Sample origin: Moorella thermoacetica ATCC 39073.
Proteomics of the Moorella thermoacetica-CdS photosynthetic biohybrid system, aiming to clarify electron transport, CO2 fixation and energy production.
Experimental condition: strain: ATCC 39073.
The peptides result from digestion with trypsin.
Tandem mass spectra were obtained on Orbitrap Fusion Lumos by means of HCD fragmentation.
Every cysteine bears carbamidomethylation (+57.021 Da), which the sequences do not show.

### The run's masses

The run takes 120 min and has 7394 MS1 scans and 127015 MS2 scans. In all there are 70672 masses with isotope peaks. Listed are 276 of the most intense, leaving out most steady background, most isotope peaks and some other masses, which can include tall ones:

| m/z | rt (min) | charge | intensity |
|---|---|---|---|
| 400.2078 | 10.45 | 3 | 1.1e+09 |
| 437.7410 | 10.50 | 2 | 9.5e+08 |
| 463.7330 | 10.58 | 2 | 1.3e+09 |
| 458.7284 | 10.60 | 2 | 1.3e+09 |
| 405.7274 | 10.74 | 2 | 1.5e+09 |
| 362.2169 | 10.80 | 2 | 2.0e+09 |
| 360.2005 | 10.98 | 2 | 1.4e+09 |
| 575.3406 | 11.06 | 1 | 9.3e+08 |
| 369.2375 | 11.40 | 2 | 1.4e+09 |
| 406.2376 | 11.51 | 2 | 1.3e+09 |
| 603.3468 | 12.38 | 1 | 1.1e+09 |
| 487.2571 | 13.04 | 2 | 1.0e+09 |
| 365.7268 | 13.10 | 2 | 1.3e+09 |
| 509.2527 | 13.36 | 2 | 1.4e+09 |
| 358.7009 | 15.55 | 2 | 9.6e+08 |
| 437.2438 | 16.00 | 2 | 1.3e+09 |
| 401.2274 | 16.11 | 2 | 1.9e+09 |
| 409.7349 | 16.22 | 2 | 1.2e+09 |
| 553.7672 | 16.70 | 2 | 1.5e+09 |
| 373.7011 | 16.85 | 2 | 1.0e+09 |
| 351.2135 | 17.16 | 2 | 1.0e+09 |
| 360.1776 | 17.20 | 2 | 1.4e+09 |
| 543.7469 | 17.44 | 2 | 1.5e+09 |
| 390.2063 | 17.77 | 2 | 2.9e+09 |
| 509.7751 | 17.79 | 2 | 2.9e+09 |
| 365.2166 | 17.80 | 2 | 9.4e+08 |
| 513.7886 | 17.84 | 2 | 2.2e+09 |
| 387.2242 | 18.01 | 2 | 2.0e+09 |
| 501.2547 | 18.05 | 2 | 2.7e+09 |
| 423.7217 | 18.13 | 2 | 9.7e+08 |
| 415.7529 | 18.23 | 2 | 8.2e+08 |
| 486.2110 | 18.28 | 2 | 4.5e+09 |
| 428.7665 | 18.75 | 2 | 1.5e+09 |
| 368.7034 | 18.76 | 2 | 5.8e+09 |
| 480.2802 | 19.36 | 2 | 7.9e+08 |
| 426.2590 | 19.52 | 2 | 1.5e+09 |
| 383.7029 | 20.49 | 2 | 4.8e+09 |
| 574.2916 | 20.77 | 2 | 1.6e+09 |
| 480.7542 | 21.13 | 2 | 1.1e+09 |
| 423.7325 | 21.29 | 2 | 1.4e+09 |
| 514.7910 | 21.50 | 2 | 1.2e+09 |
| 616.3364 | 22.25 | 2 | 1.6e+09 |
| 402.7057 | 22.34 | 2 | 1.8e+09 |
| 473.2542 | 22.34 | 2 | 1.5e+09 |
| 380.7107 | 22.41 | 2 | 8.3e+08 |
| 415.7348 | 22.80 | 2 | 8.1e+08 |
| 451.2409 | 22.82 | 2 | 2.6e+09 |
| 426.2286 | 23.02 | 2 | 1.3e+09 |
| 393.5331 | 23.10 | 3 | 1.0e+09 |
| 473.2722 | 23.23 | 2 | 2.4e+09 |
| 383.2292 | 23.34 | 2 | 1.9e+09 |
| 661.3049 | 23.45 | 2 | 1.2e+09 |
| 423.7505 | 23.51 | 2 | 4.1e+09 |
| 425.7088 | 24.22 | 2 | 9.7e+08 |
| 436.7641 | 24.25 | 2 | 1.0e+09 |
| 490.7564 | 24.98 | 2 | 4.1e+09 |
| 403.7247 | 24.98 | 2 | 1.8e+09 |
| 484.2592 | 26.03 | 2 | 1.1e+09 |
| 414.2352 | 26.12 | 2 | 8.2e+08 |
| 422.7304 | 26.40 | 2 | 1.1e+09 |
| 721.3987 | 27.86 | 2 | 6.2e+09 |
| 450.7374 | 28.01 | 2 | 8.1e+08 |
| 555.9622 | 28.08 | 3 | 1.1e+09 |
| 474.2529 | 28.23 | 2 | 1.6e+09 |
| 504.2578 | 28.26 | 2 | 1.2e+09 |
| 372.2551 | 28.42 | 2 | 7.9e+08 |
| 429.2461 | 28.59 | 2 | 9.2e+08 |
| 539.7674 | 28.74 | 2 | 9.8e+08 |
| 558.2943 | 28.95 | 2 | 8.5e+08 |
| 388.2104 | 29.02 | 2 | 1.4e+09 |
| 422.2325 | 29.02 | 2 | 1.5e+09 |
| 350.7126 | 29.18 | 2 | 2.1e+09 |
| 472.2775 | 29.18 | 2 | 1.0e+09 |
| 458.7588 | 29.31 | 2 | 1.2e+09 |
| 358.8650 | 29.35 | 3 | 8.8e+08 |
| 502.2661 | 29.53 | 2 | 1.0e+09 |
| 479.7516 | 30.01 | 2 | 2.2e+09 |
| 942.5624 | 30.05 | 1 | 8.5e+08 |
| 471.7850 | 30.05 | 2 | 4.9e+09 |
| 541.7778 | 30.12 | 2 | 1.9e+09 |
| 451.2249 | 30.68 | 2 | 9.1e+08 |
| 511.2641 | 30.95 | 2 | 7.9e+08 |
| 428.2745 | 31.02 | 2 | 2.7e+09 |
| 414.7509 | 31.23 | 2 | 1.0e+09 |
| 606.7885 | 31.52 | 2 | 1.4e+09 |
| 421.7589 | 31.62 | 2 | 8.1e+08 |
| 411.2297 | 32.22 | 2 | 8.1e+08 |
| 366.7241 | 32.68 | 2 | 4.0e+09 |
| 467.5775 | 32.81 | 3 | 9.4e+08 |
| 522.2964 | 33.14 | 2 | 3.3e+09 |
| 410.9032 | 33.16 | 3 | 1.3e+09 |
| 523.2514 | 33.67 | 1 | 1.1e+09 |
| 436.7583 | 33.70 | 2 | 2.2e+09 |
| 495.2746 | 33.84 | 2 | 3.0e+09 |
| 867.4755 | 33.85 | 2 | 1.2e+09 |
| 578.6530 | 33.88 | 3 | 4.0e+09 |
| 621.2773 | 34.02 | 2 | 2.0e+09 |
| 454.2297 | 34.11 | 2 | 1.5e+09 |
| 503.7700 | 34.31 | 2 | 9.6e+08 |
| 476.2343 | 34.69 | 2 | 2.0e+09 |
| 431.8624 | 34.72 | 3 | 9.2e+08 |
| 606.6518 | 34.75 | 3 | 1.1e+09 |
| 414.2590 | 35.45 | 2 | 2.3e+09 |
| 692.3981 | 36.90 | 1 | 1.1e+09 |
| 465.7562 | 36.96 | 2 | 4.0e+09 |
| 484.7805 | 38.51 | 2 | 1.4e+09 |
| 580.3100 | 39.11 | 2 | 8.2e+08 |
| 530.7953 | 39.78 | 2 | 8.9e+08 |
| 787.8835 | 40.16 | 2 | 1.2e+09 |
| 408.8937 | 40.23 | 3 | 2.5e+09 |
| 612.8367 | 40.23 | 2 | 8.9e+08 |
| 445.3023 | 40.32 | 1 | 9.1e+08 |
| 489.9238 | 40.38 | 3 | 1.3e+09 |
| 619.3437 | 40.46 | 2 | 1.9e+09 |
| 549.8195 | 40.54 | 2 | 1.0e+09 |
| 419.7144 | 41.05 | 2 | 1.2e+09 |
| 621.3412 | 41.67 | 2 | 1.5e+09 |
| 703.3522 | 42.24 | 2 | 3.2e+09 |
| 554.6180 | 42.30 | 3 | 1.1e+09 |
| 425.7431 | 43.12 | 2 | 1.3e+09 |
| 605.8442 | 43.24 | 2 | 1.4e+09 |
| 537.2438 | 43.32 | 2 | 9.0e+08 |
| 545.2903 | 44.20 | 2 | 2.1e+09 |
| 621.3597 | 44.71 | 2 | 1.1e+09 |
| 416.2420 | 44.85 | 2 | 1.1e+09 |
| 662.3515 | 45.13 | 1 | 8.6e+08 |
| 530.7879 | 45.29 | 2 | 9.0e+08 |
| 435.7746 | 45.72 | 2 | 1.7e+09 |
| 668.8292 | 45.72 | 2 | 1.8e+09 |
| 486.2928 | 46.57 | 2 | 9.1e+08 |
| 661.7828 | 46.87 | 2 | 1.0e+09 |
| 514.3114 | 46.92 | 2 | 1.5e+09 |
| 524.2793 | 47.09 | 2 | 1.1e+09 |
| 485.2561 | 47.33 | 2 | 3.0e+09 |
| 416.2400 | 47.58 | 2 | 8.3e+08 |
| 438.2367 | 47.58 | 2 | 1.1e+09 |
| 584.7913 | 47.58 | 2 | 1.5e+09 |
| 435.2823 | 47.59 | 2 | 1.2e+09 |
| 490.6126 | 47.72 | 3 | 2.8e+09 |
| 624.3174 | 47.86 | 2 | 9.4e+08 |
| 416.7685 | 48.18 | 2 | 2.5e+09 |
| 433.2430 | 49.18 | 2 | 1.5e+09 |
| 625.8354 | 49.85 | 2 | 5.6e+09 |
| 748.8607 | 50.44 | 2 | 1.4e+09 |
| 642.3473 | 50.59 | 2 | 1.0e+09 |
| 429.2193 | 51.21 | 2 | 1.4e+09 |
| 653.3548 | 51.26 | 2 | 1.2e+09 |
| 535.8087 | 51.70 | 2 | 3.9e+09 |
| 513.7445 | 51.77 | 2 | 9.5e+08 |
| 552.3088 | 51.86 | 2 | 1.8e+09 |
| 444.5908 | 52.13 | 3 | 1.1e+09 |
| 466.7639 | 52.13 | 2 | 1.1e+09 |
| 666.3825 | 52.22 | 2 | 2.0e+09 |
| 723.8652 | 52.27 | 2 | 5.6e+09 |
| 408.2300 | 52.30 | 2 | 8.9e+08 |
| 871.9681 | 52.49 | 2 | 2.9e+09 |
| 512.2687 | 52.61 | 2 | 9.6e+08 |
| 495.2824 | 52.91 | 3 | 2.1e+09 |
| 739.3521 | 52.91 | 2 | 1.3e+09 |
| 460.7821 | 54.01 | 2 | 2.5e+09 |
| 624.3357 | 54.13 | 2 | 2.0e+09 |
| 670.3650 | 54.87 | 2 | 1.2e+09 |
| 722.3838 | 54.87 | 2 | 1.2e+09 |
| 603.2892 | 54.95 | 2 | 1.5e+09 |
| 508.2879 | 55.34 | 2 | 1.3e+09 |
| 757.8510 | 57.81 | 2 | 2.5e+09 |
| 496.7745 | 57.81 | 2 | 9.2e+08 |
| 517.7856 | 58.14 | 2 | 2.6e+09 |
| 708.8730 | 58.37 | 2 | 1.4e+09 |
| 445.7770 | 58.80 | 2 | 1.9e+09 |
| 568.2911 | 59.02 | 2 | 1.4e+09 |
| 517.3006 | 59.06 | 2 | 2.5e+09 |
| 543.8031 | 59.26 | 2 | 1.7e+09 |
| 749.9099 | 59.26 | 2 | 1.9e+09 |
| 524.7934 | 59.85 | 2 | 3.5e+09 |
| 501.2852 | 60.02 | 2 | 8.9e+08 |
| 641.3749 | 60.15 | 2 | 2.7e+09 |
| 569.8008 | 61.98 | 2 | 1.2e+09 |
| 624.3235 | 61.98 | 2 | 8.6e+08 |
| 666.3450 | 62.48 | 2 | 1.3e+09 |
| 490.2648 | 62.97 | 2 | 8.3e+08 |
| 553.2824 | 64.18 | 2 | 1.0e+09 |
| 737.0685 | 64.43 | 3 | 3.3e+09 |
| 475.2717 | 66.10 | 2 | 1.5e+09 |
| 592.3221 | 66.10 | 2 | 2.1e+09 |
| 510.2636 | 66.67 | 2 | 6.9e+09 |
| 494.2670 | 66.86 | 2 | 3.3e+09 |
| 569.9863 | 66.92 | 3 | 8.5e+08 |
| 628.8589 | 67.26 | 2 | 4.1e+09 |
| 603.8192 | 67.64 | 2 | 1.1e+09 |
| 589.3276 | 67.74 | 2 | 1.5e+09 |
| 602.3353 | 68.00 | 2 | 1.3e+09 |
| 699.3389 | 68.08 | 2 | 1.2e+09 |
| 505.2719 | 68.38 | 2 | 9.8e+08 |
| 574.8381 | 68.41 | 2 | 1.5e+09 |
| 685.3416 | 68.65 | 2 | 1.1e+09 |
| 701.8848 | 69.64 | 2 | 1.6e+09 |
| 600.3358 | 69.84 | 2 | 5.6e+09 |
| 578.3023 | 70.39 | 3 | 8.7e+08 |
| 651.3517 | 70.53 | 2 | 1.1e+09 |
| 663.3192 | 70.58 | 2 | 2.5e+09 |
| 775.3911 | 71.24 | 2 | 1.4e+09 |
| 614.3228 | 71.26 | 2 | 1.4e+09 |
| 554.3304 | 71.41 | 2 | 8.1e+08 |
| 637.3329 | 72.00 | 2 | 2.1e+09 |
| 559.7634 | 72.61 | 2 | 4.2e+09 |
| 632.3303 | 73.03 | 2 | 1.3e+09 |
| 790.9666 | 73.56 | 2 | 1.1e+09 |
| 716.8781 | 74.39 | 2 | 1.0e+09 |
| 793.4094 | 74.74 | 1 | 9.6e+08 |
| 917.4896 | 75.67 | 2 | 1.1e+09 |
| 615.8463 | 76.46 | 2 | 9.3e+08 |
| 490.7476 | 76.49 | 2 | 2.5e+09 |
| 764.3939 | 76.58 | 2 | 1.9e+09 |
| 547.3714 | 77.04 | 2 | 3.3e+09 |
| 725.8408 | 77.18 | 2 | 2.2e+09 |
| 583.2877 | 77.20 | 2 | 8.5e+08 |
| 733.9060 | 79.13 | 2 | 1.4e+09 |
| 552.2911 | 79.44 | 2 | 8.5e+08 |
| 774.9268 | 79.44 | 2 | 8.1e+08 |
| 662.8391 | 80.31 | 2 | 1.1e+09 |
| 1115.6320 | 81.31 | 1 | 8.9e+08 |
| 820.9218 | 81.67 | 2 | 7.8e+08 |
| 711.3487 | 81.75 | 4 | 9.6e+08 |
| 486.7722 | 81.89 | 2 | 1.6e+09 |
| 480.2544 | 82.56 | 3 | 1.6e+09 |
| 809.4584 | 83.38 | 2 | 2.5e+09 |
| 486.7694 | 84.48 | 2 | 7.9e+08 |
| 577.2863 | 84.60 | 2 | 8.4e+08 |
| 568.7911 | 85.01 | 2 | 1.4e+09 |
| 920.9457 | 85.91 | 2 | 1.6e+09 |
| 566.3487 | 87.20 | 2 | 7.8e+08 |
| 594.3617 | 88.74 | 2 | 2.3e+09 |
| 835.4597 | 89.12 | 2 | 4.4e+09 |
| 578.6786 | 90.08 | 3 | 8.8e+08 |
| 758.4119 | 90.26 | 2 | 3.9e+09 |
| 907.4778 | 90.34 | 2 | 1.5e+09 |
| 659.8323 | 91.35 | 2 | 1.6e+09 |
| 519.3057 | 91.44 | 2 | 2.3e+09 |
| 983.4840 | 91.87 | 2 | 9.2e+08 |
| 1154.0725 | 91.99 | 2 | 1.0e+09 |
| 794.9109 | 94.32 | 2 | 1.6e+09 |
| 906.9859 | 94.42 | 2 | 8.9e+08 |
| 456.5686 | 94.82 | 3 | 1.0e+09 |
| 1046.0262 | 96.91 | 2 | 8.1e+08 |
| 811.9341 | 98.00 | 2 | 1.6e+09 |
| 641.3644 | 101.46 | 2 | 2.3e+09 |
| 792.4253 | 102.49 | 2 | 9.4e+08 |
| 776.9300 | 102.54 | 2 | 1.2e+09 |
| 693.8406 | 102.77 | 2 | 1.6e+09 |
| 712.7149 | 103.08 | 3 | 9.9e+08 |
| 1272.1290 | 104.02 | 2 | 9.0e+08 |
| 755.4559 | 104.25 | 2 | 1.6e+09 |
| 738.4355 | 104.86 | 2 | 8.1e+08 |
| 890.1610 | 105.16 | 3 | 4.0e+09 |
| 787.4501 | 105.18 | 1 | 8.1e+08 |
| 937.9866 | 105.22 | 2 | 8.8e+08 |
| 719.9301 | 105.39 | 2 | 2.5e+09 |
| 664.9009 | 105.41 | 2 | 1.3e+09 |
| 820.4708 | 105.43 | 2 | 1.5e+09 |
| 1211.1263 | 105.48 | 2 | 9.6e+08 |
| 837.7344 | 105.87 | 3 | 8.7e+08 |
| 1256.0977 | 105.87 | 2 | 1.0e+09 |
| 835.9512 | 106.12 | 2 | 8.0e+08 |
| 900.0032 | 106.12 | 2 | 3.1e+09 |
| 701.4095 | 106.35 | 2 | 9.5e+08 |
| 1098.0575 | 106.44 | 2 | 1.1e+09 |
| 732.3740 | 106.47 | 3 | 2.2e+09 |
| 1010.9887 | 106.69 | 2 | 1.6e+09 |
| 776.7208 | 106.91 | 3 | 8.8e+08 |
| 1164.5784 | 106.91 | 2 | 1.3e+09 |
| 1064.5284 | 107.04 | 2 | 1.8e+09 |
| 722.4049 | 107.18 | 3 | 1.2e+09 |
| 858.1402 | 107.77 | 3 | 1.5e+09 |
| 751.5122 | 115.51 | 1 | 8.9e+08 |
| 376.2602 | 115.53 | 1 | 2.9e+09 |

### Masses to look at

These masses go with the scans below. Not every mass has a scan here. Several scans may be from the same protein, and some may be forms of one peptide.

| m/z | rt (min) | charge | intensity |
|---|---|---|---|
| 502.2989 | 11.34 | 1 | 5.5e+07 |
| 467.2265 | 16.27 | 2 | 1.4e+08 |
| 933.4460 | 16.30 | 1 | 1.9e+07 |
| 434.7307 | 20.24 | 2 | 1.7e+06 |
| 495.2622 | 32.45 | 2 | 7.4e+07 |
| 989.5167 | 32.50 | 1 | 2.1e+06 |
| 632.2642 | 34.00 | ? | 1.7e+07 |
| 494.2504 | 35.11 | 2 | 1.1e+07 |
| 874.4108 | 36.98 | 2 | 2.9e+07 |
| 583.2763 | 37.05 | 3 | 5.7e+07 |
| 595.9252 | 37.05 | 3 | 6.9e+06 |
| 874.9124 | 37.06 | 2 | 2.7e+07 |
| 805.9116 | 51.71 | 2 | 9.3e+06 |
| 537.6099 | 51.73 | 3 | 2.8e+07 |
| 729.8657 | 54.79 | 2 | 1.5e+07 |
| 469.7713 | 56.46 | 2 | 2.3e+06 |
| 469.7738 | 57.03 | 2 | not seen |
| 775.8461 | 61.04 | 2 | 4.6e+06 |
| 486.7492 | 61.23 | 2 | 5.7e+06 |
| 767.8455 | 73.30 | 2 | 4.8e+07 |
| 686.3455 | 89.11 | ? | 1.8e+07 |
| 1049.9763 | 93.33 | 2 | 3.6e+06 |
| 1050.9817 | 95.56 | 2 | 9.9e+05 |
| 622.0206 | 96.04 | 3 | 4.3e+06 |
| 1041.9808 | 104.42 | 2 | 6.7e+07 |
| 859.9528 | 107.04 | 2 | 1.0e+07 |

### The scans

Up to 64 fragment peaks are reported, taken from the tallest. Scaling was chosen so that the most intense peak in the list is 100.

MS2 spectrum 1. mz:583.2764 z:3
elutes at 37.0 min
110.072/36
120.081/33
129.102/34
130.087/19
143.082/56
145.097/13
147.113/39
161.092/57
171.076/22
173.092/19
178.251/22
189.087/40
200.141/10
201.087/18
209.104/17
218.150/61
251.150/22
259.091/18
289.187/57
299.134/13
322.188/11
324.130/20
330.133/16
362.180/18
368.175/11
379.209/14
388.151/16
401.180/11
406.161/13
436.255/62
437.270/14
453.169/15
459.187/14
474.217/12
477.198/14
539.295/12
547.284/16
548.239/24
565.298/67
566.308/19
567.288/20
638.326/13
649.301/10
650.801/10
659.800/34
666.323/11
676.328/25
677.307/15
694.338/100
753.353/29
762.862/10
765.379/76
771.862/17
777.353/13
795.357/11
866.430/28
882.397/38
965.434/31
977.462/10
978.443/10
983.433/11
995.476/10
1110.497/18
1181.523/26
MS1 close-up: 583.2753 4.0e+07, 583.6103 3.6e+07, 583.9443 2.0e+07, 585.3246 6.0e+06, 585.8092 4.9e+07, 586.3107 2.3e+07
Peaks accounted for:
immonium H: 110.072
immonium F: 120.081
y1-18: 129.102
y1-17: 130.087
int AA: 143.082
y3(2+): 145.097
y1: 147.113
a2: 161.092
b2-18: 171.076
int TA: 173.092
b2: 189.087
y2-18: 200.141
int AE: 201.087
int HA: 209.104
y2: 218.150
int LH: 251.150
int EE: 259.091
y3: 289.187
b3-18: 299.134
int LHA: 322.188
int HAD: 324.130
b7-18(2+): 368.175
int QLH: 379.209
int EEF-18: 388.151
int EEF: 406.161
y4: 436.255
int HADE: 453.169
int AEEF: 477.198
a5: 539.295
y5-18: 547.284
y5: 565.298
b5: 567.288
b6: 638.326
y12-18(2+): 650.801
y12(2+): 659.800
y6-18: 676.328
y6: 694.338
b7: 753.353
y7: 765.379
y14-17(2+): 771.862
y8: 866.430
b8: 882.397
b9-18: 965.434
y9-18: 977.462
y9-17: 978.443
y9: 995.476
y10: 1110.497
y11: 1181.523
Possible peptides: {"STQLHADETAEEFAAK": 0.99}

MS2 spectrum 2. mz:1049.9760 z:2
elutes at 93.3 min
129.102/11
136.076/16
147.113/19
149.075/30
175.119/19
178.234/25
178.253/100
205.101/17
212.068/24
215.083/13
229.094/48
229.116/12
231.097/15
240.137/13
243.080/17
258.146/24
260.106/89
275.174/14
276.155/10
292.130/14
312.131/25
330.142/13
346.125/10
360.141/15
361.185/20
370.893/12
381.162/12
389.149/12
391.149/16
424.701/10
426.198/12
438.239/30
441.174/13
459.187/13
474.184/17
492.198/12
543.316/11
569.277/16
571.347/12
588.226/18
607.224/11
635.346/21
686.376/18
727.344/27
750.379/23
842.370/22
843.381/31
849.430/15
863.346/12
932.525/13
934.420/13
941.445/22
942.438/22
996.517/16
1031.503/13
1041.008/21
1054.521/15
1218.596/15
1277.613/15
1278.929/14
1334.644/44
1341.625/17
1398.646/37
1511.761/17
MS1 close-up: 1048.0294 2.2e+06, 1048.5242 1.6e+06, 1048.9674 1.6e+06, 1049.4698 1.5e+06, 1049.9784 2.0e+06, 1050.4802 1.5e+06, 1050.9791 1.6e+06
Peaks accounted for:
y1-18: 129.102
y1: 147.113
b2-17: 212.068
b2: 229.094
y2-18: 258.146
y2: 276.155
b3-18: 312.131
b3: 330.142
int SEE: 346.125
int TEE: 360.141
b4-18: 441.174
b4: 459.187
int NTEE: 474.184
y5-64: 571.347
b5: 588.226
y5: 635.346
y6-64: 686.376
y6: 750.379
y7: 849.430
y8: 996.517
y12-64: 1334.644
y11: 1341.625
y12: 1398.646
Possible peptides: {"NNTEELGSEEFVDM(+15.99)LVEK": 0.99}

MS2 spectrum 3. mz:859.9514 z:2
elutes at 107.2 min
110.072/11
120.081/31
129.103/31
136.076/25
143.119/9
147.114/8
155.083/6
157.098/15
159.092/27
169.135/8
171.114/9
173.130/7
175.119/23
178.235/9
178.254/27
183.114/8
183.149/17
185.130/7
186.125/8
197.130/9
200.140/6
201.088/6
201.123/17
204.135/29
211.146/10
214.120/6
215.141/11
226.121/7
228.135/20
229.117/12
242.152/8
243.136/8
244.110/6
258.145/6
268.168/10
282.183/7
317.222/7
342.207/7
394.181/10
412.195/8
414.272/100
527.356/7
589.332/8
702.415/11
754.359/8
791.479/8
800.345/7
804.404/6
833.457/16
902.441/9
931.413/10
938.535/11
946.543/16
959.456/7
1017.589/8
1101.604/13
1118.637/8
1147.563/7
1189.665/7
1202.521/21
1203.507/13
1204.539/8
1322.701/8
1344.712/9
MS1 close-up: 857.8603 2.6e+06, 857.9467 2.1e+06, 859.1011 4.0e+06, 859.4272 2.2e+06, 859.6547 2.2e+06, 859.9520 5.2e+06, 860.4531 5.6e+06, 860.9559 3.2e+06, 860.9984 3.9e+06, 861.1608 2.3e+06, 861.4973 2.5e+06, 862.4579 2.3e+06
Peaks accounted for:
immonium F: 120.081
a2: 129.103
immonium Y: 136.076
int VA-28: 143.119
y1: 147.114
b2: 157.098
immonium W: 159.092
int VA: 171.114
int IP-28: 183.149
y2-18: 186.125
a3: 200.140
y2: 204.135
int IP: 211.146
b3: 228.135
int GW: 244.110
int PIG: 268.168
y3: 317.222
y4: 414.272
y5: 527.356
y7: 791.479
y8: 938.535
y9: 1101.604
y11: 1344.712
Possible peptides: {"GVAFGWYFTYIPIGK": 0.99}

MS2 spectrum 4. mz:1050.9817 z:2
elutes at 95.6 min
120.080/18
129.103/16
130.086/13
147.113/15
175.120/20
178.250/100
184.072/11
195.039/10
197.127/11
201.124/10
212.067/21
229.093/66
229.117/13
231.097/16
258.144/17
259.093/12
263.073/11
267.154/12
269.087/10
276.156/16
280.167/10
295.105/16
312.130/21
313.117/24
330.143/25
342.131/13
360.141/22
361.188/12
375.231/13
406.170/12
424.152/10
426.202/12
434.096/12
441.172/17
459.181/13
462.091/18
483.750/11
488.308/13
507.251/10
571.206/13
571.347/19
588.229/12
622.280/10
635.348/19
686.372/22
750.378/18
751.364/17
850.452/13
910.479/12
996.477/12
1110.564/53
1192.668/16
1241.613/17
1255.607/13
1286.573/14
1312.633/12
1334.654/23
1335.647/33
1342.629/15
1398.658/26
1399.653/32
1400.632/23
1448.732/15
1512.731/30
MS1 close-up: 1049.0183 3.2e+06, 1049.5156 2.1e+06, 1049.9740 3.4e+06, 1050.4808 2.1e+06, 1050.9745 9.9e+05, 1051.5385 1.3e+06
Peaks accounted for:
immonium F: 120.080
y1-18: 129.103
y1-17: 130.086
y1: 147.113
b2-17: 212.067
b2: 229.093
y2-18: 258.144
y2: 276.156
b3-18: 312.130
b3-17: 313.117
b3: 330.143
int TEE-18: 342.131
int TEE: 360.141
y3: 375.231
b4-18: 441.172
b4: 459.181
y4: 488.308
b5-17: 571.206
y5-64: 571.347
b5: 588.229
y5: 635.348
y6-64: 686.372
y6: 750.378
y12-64: 1334.654
y12-64 13C: 1335.647
y12: 1398.658
y12 13C: 1399.653
Possible peptides: {"NNTEELGSEEFVDM(+15.99)LVEK at M+2": 0.99}

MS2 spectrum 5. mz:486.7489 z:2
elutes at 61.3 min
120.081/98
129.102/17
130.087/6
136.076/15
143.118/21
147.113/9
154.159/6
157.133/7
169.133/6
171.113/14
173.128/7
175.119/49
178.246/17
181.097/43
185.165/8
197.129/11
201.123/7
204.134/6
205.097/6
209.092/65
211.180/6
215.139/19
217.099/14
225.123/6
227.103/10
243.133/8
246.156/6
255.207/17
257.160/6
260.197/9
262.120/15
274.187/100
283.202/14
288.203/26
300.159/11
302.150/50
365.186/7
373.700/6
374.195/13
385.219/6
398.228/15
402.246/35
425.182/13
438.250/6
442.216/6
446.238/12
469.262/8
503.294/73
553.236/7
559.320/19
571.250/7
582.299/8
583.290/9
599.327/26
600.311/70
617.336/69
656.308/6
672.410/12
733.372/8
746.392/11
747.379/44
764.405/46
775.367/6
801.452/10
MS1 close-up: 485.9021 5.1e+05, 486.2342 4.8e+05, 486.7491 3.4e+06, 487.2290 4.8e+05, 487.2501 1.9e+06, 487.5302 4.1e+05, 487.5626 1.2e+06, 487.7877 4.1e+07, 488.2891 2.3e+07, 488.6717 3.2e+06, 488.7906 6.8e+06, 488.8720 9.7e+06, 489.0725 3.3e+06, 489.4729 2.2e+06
Peaks accounted for:
immonium F: 120.081
y1: 175.119
a2: 181.097
b2: 209.092
int FN: 262.120
y2: 288.203
y6-18(2+): 373.700
y6-17(2+): 374.195
y3-17: 385.219
y3: 402.246
y4: 503.294
b5-18: 553.236
b5: 571.250
y5-18: 599.327
y5-17: 600.311
y5: 617.336
y6-18: 746.392
y6-17: 747.379
y6: 764.405
Possible peptides: {"(-17.03)-QPFNTNLR": 0.99}

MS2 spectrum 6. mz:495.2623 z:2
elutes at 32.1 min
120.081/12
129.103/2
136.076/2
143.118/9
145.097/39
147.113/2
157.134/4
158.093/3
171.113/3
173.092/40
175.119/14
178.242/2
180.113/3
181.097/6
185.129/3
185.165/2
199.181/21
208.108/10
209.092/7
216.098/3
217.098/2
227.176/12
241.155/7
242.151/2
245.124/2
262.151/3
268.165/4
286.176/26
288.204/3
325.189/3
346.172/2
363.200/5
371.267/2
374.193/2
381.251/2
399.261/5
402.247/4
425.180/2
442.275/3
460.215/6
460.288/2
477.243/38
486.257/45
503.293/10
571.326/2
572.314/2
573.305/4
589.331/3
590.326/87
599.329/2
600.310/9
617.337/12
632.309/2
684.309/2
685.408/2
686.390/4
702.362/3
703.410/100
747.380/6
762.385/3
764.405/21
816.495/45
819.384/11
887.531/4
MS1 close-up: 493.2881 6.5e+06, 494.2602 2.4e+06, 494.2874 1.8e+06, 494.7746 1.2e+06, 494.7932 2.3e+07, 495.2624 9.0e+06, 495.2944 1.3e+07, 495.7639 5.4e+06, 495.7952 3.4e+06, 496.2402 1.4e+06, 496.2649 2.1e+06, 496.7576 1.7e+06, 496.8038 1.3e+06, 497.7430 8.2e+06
Relative to scan 5, the neutral mass is about 17.03 Da heavier. The peaks in common include that scan's y1, y2, y3, y4, y5 and y6.
Peaks accounted for:
immonium F: 120.081
y1-17: 158.093
y1: 175.119
b2-18: 208.108
b2-17: 209.092
y2: 288.204
y6-17(2+): 374.193
y3: 402.247
prec-18(2+): 486.257
y4: 503.293
y5-18: 599.329
y5-17: 600.310
y5: 617.337
b6-18: 684.309
y6-17: 747.380
y6: 764.405
Possible peptides: {"QPFNTNLR": 0.99}
Likely co-fragmented peptide: TAILINTSR (2+, m/z 494.79): b2 173.092, y2 262.151, b3 286.176, y3 363.200, b4 399.261, y4 477.243, y5 590.326, y6 703.410, y7 816.495, y8 887.531

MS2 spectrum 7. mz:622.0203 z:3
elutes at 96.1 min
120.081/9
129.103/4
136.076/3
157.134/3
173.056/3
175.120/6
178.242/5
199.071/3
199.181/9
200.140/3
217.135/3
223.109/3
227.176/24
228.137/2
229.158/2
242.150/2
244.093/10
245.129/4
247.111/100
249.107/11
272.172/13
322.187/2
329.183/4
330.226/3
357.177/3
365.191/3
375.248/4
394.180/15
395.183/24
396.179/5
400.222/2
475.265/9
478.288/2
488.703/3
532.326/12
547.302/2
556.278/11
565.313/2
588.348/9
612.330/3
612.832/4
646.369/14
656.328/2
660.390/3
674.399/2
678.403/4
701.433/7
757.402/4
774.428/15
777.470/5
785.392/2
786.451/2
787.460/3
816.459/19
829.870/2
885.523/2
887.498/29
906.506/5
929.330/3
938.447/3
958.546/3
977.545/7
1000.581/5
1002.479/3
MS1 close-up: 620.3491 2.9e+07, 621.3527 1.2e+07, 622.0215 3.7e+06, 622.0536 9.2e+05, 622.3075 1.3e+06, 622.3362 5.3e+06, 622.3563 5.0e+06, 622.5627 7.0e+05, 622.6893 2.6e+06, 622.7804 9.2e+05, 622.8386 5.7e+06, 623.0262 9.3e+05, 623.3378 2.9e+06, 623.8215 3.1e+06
Peaks accounted for:
immonium F: 120.081
y1: 175.120
a2: 200.140
b2: 228.137
y2: 322.187
b3: 365.191
y4: 532.326
b5-18: 547.302
b5: 565.313
y5: 646.369
b6-18: 660.390
b6: 678.403
y6-17: 757.402
y6: 774.428
b7: 777.470
y7: 887.498
b8: 906.506
y8: 958.546
b9: 977.545
Possible peptides: {"INHISLVEALQNPLFR": 0.99}

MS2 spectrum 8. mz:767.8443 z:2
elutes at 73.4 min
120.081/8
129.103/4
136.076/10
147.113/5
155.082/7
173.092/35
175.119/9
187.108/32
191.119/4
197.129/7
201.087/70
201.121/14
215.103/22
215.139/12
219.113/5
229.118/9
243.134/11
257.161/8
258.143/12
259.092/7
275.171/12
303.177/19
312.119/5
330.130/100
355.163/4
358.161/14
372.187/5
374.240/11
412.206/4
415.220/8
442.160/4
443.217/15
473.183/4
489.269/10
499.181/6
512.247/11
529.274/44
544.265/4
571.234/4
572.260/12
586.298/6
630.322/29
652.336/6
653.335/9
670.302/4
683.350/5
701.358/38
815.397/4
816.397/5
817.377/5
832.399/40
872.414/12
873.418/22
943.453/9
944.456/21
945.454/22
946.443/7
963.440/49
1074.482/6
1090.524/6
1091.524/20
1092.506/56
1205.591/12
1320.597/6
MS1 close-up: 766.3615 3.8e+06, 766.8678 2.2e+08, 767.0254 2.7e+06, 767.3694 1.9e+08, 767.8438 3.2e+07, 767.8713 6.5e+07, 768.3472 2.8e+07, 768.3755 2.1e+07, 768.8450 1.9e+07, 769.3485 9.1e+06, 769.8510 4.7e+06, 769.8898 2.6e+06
Peaks accounted for:
int AT-18: 155.082
int AT: 173.092
y1: 175.119
a2: 187.108
b2: 215.103
int LE-28: 215.139
int DL: 229.118
int LE: 243.134
y2: 303.177
b3-18: 312.119
b3: 330.130
int PEQ: 355.163
int DLE: 358.161
a4: 415.220
b4: 443.217
y4-17: 512.247
y4: 529.274
a5: 544.265
b5: 572.260
y5: 630.322
y6-18: 683.350
y6: 701.358
y7: 832.399
y8: 963.440
y9-18: 1074.482
y11: 1320.597
Possible peptides: {"DVDLEMMATPEQR": 0.90}
Likely co-fragmented peptide: AEEIFAGYYDVQK (2+, m/z 766.87): y1 147.113, b2 201.087, y2 275.171, y3 374.240, y4 489.269, y6 815.397, y7 872.414, y8 943.453, y9 1090.524

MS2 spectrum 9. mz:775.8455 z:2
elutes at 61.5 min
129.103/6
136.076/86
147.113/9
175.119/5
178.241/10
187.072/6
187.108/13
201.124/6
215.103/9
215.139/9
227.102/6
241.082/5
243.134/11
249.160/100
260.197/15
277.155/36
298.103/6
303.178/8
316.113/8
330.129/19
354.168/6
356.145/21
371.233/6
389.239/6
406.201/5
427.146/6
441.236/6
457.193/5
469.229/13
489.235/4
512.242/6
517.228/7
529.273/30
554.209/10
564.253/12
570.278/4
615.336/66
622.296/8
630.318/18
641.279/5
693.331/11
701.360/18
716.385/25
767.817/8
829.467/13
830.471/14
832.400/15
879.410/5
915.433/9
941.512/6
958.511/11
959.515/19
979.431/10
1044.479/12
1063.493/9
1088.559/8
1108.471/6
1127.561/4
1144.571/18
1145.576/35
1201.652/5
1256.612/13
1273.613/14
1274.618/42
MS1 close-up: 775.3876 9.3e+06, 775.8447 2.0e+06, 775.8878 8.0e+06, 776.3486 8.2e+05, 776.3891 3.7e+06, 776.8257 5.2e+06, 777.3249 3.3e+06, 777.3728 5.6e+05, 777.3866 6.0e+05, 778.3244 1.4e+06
Compared with scan 8, this peptide measures about 16.00 Da heavier. Shared peaks include that scan's b2, b3, y1, y2, y4, y5, y6 and y7. Shifted by that mass: scan 8's y8 to 979.431.
Peaks accounted for:
y1: 175.119
a2: 187.108
b2: 215.103
y2: 303.178
b3: 330.129
y4-17: 512.242
y4: 529.273
y5: 630.318
y6: 701.360
y7: 832.400
y8-64: 915.433
y8: 979.431
y9-64: 1044.479
y9: 1108.471
Possible peptides: {"DVDLEM(+15.99)MATPEQR": 0.98}
Likely co-fragmented peptide: YLEGEELTPEEIK (2+, m/z 775.39): y1 147.113, y2 260.197, b2 277.155, y3 389.239, b3 406.201, y5 615.336, y6 716.385, y7 829.467, y8 958.511, y10 1144.571, y11 1273.613

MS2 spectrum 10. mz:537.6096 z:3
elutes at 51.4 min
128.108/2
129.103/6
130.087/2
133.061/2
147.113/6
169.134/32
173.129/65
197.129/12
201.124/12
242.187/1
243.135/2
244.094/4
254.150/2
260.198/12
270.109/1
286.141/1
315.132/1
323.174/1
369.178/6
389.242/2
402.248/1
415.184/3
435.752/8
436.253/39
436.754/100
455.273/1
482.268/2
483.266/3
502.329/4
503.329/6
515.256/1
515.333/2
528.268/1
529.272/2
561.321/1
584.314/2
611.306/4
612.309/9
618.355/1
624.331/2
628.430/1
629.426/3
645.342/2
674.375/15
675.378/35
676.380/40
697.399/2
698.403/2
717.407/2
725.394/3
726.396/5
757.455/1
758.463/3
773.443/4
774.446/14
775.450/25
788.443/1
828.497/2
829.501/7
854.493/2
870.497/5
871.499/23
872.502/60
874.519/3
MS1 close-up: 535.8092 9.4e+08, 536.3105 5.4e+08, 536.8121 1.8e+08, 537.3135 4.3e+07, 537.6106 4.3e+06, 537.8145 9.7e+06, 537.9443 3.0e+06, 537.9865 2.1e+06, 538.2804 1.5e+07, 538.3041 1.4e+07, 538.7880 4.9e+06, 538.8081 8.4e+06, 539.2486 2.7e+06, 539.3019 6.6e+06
Peaks accounted for:
y5(2+): 323.174
b5: 624.331
y5: 645.342
Possible peptides: {"RPCPLIDNPEMLR": 0.45}

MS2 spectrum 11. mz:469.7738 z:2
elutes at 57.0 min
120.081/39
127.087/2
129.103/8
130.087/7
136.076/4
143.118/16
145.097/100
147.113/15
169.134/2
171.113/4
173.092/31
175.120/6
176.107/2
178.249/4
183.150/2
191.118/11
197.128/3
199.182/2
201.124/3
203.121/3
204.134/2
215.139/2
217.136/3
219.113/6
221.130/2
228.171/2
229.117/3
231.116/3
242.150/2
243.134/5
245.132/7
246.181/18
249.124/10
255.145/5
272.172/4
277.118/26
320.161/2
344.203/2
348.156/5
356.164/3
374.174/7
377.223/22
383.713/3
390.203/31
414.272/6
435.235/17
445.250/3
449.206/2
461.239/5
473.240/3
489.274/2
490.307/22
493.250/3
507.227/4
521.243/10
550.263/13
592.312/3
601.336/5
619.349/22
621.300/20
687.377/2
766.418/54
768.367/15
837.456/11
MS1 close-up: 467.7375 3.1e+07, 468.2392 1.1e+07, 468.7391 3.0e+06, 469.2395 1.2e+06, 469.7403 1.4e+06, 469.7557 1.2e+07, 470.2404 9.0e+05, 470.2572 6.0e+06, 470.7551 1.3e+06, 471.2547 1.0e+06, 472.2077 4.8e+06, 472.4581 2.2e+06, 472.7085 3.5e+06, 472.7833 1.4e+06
Compared with scan 3, this peptide measures about 780.36 Da lighter. Shared peaks include that scan's y1, y2 and y4.
Peaks accounted for:
immonium F: 120.081
y1-18: 129.103
y1-17: 130.087
immonium Y: 136.076
y1: 147.113
y2: 204.134
a2: 221.130
b2-18: 231.116
b2: 249.124
y4: 414.272
Possible peptides: {"FTYIPIGK": 0.55}

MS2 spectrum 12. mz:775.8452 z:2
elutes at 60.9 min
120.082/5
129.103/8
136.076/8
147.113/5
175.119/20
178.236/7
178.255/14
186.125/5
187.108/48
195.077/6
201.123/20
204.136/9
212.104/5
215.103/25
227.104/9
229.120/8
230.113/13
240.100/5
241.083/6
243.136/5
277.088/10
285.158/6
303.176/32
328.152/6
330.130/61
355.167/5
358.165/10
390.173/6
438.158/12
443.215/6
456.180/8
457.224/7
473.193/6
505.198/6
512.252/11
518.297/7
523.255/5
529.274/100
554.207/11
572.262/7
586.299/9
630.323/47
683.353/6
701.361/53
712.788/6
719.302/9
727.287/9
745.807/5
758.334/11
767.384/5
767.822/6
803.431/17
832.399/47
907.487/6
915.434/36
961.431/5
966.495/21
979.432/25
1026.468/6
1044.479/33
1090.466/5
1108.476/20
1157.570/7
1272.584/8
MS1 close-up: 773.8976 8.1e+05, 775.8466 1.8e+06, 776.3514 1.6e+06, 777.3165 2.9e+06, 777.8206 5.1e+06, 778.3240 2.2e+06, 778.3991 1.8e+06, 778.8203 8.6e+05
The same precursor as scan 9. Recurring here: that scan's y1, y2, y4, y5, y6, y7, y8 and y9.
Peaks accounted for:
y1: 175.119
a2: 187.108
int DL-28: 201.123
b2: 215.103
int PE: 227.104
int DL: 229.120
int LE: 243.136
int EM(+15.99): 277.088
y2: 303.176
int TPE: 328.152
b3: 330.130
int LEM(+15.99): 390.173
b4: 443.215
int DLEM(+15.99): 505.198
y4-17: 512.252
y4: 529.274
b5: 572.262
y5: 630.323
y6-18: 683.353
y6: 701.361
b6: 719.302
y7: 832.399
y8-64: 915.434
y8-18: 961.431
y8: 979.432
y9-64: 1044.479
y9-18: 1090.466
y9: 1108.476
y10-64: 1157.570
y11-64: 1272.584
Possible peptides: {"DVDLEM(+15.99)MATPEQR": 0.99}

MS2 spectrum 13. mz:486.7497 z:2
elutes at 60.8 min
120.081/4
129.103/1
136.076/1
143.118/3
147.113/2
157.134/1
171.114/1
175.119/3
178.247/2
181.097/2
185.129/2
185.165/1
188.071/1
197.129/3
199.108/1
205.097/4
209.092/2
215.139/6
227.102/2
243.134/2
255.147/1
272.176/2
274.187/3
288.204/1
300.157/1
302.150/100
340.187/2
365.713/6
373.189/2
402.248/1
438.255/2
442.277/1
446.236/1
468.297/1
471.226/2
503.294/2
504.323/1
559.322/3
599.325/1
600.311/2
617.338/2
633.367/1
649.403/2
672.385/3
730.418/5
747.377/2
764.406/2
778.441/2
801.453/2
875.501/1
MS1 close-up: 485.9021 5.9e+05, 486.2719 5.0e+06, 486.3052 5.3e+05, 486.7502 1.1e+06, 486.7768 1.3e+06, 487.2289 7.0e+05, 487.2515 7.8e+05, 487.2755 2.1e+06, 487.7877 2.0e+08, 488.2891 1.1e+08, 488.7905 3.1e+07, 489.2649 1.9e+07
The same precursor as scan 5. Recurring here: scan 5's b2, y1, y2, y3, y4, y5 and y6.
Peaks accounted for:
immonium F: 120.081
y1: 175.119
a2: 181.097
b2: 209.092
y2: 288.204
y3: 402.248
y4: 503.294
y5-18: 599.325
y5-17: 600.311
y5: 617.338
y6-17: 747.377
y6: 764.406
Possible peptides: {"(-17.03)-QPFNTNLR": 0.90}

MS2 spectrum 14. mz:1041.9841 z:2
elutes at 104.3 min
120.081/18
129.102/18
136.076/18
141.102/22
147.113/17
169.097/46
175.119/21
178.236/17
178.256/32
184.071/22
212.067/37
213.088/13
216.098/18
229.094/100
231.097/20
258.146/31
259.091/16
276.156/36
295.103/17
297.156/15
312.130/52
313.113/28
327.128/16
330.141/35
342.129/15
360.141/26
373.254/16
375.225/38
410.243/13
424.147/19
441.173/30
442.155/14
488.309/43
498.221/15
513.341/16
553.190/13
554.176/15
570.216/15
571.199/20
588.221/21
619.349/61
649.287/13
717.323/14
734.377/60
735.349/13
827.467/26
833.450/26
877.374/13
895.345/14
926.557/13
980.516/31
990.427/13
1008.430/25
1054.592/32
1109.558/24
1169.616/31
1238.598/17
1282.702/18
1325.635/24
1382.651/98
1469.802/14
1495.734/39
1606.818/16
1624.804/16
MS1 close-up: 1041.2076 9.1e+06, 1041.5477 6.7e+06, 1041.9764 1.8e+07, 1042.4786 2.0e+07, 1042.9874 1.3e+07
Against scan 2, this peptide measures about 15.98 Da lighter. Shared peaks include scan 2's b2, b3, b5, y1 and y2. Moved by the same mass: that scan's y5 to 619.349, y7 to 833.450, y8 to 980.516, y11 to 1325.635, y12 to 1382.651.
Peaks accounted for:
immonium F: 120.081
y1-18: 129.102
y1: 147.113
b2-17: 212.067
int TE-18: 213.088
int NT: 216.098
b2: 229.094
int TE: 231.097
y2-18: 258.146
int EE: 259.091
y2: 276.156
b3-18: 312.130
b3-17: 313.113
b3: 330.141
int TEE-18: 342.129
int TEE: 360.141
y3: 375.225
b4-18: 441.173
b4-17: 442.155
y4: 488.309
b5-18: 570.216
b5-17: 571.199
b5: 588.221
y5: 619.349
y6: 734.377
y7: 833.450
y8: 980.516
y9: 1109.558
y10: 1238.598
y11: 1325.635
y12: 1382.651
y13: 1495.734
Possible peptides: {"NNTEELGSEEFVDMLVEK": 0.99}
Likely co-fragmented peptide: AGIPAIGFGPGDEVYAHSVLDQVPIEDVVR (3+, m/z 1040.87): y1 175.119, y3 373.254, b5 410.243, y7 827.467, y9 1054.592, y10 1169.616, y11 1282.702

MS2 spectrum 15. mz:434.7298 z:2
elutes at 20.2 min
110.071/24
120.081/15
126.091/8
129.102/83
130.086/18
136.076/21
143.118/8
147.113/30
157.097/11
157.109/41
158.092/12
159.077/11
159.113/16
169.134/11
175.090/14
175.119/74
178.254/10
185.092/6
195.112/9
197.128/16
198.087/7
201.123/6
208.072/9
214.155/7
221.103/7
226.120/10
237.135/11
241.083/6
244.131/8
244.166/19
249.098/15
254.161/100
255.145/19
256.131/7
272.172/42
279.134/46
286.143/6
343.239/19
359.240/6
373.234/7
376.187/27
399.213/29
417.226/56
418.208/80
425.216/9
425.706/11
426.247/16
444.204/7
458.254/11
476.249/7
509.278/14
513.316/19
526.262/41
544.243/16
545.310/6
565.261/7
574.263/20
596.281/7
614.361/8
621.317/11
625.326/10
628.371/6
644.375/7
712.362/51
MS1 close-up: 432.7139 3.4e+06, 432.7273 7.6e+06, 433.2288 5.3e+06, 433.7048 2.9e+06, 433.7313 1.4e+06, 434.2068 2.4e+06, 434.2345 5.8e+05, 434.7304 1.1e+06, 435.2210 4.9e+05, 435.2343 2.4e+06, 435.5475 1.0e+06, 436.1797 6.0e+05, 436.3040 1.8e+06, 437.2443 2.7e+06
Peaks accounted for:
a2: 129.102
immonium Y: 136.076
b2: 157.097
y1-18: 157.109
y1-17: 158.092
y1: 175.119
b3-18: 226.120
b3: 244.131
y3: 425.216
y4: 526.262
y5: 625.326
y6: 712.362
Possible peptides: {"GVSVTYSR": 0.98}

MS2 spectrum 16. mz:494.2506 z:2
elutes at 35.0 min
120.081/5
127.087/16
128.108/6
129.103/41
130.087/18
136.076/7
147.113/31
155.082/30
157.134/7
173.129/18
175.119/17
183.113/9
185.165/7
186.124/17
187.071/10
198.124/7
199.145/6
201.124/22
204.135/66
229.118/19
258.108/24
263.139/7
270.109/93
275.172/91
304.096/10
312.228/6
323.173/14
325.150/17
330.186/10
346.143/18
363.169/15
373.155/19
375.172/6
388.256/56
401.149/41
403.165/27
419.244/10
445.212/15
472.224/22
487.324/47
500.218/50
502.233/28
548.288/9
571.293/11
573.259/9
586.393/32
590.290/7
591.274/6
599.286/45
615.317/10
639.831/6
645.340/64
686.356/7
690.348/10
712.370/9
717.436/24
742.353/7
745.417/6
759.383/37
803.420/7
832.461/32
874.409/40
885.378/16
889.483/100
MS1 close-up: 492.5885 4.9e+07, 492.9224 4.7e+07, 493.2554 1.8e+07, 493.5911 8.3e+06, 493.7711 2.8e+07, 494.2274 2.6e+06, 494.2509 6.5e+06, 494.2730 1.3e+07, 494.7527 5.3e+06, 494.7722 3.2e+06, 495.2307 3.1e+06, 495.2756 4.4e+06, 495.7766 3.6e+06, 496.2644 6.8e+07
Peaks accounted for:
y1: 175.119
a2: 201.124
b2: 229.118
y5(2+): 323.173
b3-18: 325.150
y3: 419.244
y4: 548.288
y5: 645.340
y6-17: 742.353
y6: 759.383
y7: 874.409
Possible peptides: {"IDNPEMLR": 0.99}

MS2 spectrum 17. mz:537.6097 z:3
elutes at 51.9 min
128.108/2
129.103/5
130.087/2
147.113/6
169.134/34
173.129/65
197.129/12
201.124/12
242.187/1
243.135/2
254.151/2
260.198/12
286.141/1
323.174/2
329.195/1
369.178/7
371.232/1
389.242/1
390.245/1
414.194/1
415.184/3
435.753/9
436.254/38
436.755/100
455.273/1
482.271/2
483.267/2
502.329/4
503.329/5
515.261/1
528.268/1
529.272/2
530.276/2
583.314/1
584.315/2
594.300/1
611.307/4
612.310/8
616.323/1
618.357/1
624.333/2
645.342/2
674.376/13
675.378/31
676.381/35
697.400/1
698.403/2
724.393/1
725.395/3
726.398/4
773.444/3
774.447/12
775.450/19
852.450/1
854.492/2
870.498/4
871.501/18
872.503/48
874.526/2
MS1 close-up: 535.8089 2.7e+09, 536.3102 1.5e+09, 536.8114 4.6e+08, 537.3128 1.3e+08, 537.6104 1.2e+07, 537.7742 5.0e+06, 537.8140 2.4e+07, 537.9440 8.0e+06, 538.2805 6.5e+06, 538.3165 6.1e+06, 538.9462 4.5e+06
Compared with scan 16, the neutral mass is about 623.32 Da heavier. Recurring here: scan 16's y5 and y5(2+). Shifted by that mass: scan 16's b2 to 852.450 (b7 here).
Peaks accounted for:
y5(2+): 323.174
b3: 414.194
y4-18: 530.276
b5: 624.333
y5: 645.342
b7: 852.450
Possible peptides: {"RPCPLIDNPEMLR": 0.90}

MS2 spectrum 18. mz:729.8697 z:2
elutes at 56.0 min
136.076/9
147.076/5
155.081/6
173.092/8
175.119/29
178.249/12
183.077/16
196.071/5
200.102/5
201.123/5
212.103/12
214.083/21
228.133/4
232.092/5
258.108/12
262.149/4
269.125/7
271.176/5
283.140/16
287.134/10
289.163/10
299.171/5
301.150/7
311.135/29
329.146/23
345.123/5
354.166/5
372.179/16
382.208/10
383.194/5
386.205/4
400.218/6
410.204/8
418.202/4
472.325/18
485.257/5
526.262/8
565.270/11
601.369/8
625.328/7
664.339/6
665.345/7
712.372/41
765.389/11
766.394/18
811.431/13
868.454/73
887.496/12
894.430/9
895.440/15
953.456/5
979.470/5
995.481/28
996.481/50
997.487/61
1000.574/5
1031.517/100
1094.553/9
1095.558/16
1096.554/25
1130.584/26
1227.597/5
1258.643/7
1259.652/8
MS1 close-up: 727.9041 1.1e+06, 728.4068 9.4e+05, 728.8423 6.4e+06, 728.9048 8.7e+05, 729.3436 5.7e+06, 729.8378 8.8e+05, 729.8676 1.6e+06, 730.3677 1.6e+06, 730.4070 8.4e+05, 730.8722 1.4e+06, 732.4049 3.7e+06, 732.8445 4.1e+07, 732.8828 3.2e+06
Against scan 15, this peptide measures about 590.28 Da heavier. Shared peaks include scan 15's y1, y4 and y5.
Peaks accounted for:
immonium Y: 136.076
a2: 173.092
y1: 175.119
b2-18: 183.077
int AGA: 200.102
int VT: 201.123
int GAV: 228.133
b3: 258.108
y2: 262.149
int AGAV: 299.171
a4: 301.150
b4-18: 311.135
b4: 329.146
b5-18: 410.204
y4: 526.262
y5: 625.328
y13(2+): 665.345
y7: 811.431
y8: 868.454
y9: 1031.517
y10: 1130.584
y12: 1258.643
y12 13C: 1259.652
Possible peptides: {"EAGAVYGVSVTYSR": 0.90}
Likely co-fragmented peptide: GSSMVTETVFENR (2+, m/z 728.84): b3 232.092, y2 289.163, y3 418.202, y4 565.270, y5 664.339, y6 765.389, y7 894.430, y8 995.481, y9 1094.553

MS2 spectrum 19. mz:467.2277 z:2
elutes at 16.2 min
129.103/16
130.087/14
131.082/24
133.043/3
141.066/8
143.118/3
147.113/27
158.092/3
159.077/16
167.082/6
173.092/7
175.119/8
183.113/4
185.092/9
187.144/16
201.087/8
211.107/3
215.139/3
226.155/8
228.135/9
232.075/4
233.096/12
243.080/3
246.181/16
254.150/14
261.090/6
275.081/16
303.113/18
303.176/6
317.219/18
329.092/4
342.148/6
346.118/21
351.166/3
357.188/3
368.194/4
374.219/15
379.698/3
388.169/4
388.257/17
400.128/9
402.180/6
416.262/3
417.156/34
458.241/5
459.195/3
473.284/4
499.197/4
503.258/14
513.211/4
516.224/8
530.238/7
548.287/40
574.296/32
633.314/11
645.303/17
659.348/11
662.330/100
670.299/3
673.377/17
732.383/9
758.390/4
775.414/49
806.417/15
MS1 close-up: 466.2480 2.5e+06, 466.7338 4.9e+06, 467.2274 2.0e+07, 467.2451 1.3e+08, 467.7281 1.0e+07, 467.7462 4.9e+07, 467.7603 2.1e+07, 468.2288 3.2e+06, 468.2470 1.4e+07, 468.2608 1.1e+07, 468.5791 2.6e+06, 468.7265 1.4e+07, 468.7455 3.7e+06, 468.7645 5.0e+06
Peaks accounted for:
y1-17: 158.092
y1: 175.119
a2: 233.096
b2-18: 243.080
b2: 261.090
y3: 303.176
b3-18: 342.148
y4-17: 357.188
y4: 374.219
y5: 503.258
y6: 574.296
Possible peptides: {"EMVAEAGAR": 0.90}
Likely co-fragmented peptide: GTLNCAAVK (2+, m/z 467.24): y1 147.113, b2 159.077, y2 246.181, y3 317.219, y4 388.257, y5 548.287, y6 662.330, y7 775.414

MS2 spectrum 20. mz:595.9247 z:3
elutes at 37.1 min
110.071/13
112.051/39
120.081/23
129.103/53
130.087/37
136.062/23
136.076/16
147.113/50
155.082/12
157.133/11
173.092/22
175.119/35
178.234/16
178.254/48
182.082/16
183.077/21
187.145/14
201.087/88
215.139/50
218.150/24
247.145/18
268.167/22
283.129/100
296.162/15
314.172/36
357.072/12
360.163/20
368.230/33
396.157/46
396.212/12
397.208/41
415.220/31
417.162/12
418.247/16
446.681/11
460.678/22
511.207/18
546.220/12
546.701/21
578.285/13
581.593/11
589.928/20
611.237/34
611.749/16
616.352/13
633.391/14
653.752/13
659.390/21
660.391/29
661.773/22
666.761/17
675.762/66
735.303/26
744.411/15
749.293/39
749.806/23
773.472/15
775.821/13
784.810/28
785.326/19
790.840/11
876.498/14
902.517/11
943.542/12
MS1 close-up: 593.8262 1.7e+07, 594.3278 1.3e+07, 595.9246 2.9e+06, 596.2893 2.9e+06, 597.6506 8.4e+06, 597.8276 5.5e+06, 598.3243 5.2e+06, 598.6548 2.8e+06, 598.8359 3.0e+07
Peaks accounted for:
immonium H: 110.071
immonium F: 120.081
y1-18: 129.103
y1-17: 130.087
y1: 147.113
y2: 218.150
b7(2+): 396.157
y4-18: 418.247
b8(2+): 460.678
b9(2+): 511.207
prec-18(3+): 589.928
b11(2+): 611.237
b12-18(2+): 666.761
b12(2+): 675.762
y13(2+): 735.303
b13(2+): 749.293
b14-18(2+): 775.821
b14(2+): 784.810
y14-17(2+): 790.840
Possible peptides: {"STQLHADETAEEFAAK + a calcium ion in place of two protons (+37.947 Da) (site open)": 0.90}

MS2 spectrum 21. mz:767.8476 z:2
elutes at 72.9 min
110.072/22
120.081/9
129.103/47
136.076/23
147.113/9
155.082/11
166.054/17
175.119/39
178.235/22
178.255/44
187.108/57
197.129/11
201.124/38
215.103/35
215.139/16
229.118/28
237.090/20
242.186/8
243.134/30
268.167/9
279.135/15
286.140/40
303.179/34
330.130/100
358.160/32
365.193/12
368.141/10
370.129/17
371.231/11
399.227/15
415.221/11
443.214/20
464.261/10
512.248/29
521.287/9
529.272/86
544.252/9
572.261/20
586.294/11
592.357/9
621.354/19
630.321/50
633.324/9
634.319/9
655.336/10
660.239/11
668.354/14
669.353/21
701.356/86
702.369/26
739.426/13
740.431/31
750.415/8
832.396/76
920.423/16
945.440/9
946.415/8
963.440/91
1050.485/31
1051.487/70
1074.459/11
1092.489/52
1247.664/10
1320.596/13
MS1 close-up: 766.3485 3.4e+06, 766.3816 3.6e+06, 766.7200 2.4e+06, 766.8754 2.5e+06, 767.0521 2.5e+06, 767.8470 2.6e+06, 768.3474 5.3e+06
Same precursor as scan 8. Shared peaks include scan 8's y1, y2, y4, y5, y6, y7, y8 and y11.
Peaks accounted for:
y1: 175.119
a2: 187.108
int DL-28: 201.124
b2: 215.103
int LE-28: 215.139
int DL: 229.118
int LE: 243.134
y2: 303.179
b3: 330.130
int DLE: 358.160
a4: 415.221
b4: 443.214
y4-17: 512.248
y4: 529.272
b5: 572.261
y5: 630.321
y6: 701.356
y7: 832.396
y8-17: 946.415
y8: 963.440
y9: 1092.489
y11: 1320.596
Possible peptides: {"DVDLEMMATPEQR": 0.99}

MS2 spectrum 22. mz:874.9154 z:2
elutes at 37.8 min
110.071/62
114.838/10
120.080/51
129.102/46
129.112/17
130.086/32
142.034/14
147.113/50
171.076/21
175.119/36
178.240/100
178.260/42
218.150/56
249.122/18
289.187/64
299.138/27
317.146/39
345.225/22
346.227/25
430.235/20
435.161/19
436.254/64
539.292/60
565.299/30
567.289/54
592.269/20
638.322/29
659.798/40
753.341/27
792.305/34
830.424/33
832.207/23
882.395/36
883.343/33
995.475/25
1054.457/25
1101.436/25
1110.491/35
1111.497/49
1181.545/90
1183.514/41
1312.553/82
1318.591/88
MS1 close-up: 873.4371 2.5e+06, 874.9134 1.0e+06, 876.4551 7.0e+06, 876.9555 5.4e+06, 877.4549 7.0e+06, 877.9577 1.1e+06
Peaks accounted for:
immonium H: 110.071
immonium F: 120.080
y1-18: 129.102
y1-17: 130.086
y1: 147.113
b2-18: 171.076
y2: 218.150
y3: 289.187
b3-18: 299.138
b3: 317.146
b4: 430.235
y4: 436.254
a5: 539.292
y5: 565.299
b5: 567.289
b11(2+): 592.269
b6: 638.322
y12(2+): 659.798
b7: 753.341
b8: 882.395
y9: 995.475
y10: 1110.491
y10 13C: 1111.497
y11: 1181.545
b11: 1183.514
b12: 1312.553
y12: 1318.591
Possible peptides: {"STQLHADETAEEFAAK at M+1": 0.99}

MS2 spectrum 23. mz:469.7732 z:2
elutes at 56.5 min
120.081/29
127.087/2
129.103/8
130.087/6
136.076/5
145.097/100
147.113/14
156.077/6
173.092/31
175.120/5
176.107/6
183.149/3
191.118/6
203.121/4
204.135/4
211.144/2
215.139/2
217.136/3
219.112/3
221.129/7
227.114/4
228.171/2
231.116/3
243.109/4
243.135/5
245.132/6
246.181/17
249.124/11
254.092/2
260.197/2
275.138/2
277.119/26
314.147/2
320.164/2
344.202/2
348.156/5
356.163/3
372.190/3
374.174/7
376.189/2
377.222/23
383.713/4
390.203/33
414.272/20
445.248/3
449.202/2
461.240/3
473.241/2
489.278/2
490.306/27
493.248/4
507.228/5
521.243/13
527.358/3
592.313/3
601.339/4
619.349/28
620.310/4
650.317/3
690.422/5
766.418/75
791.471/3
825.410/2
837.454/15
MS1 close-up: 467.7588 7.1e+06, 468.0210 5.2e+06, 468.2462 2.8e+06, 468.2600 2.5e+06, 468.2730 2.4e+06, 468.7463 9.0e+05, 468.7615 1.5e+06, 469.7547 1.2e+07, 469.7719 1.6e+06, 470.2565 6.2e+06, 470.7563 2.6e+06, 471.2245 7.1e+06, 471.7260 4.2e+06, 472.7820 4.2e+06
Compared with scan 3, the neutral mass is about 780.36 Da lighter. Shared peaks include scan 3's y1, y2, y4, y5 and y7.
Peaks accounted for:
immonium F: 120.081
y1-18: 129.103
y1-17: 130.087
immonium Y: 136.076
y1: 147.113
y2: 204.135
a2: 221.129
b2-18: 231.116
b2: 249.124
y4: 414.272
y5: 527.358
y6: 690.422
y7: 791.471
Possible peptides: {"FTYIPIGK": 0.95}

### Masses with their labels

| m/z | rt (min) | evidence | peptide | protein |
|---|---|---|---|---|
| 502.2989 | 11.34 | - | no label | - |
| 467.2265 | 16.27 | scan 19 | EMVAEAGAR | Radical SAM (Q2RHK2) |
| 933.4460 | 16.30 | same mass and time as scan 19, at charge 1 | EMVAEAGAR | Radical SAM (Q2RHK2) |
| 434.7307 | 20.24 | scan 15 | GVSVTYSR | Radical SAM (Q2RHK2) |
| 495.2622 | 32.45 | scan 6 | QPFNTNLR | Radical SAM (Q2RHK2) |
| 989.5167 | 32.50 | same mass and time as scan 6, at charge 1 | QPFNTNLR | Radical SAM (Q2RHK2) |
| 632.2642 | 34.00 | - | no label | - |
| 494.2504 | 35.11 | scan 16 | IDNPEMLR | Radical SAM (Q2RHK2) |
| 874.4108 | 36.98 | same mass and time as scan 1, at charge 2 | STQLHADETAEEFAAK | Radical SAM (Q2RHK2) |
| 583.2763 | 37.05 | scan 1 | STQLHADETAEEFAAK | Radical SAM (Q2RHK2) |
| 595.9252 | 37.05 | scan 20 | STQLHADETAEEFAAK and a calcium ion in place of two protons (+37.947 Da), position not fixed by the fragments | Radical SAM (Q2RHK2) |
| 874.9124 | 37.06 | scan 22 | STQLHADETAEEFAAK at M+1 | Radical SAM (Q2RHK2) |
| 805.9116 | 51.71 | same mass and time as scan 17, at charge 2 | RPCPLIDNPEMLR | Radical SAM (Q2RHK2) |
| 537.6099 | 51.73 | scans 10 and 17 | RPCPLIDNPEMLR | Radical SAM (Q2RHK2) |
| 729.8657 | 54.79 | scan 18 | EAGAVYGVSVTYSR | Radical SAM (Q2RHK2) |
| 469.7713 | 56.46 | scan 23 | FTYIPIGK | Radical SAM (Q2RHK2) |
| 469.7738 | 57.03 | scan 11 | FTYIPIGK (uncertain) | Radical SAM (Q2RHK2), if the peptide is right |
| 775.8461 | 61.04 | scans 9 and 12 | DVDLEM(+15.99)MATPEQR | Radical SAM (Q2RHK2) |
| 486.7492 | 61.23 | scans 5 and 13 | (-17.03)-QPFNTNLR | Radical SAM (Q2RHK2) |
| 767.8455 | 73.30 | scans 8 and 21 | DVDLEMMATPEQR | Radical SAM (Q2RHK2) |
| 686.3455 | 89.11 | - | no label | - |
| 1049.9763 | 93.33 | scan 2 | NNTEELGSEEFVDM(+15.99)LVEK | Radical SAM (Q2RHK2) |
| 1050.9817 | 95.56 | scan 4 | NNTEELGSEEFVDM(+15.99)LVEK at M+2 | Radical SAM (Q2RHK2) |
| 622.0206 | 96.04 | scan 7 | INHISLVEALQNPLFR | Radical SAM (Q2RHK2) |
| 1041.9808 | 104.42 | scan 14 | NNTEELGSEEFVDMLVEK | Radical SAM (Q2RHK2) |
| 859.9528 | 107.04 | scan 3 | GVAFGWYFTYIPIGK | Radical SAM (Q2RHK2) |

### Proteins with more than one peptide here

- Scans 1, 2, 3, 4, 5, 6, 7, 8, 9, 12, 13, 14, 15, 16, 17, 18, 19, 20, 21, 22 and 23: 12 peptides of Radical SAM (Moth_1786, Q2RHK2). These scans cover residues 241-300, 360-375 and 381-426 of its 461 residues. Scans 10 and 11 may belong here too.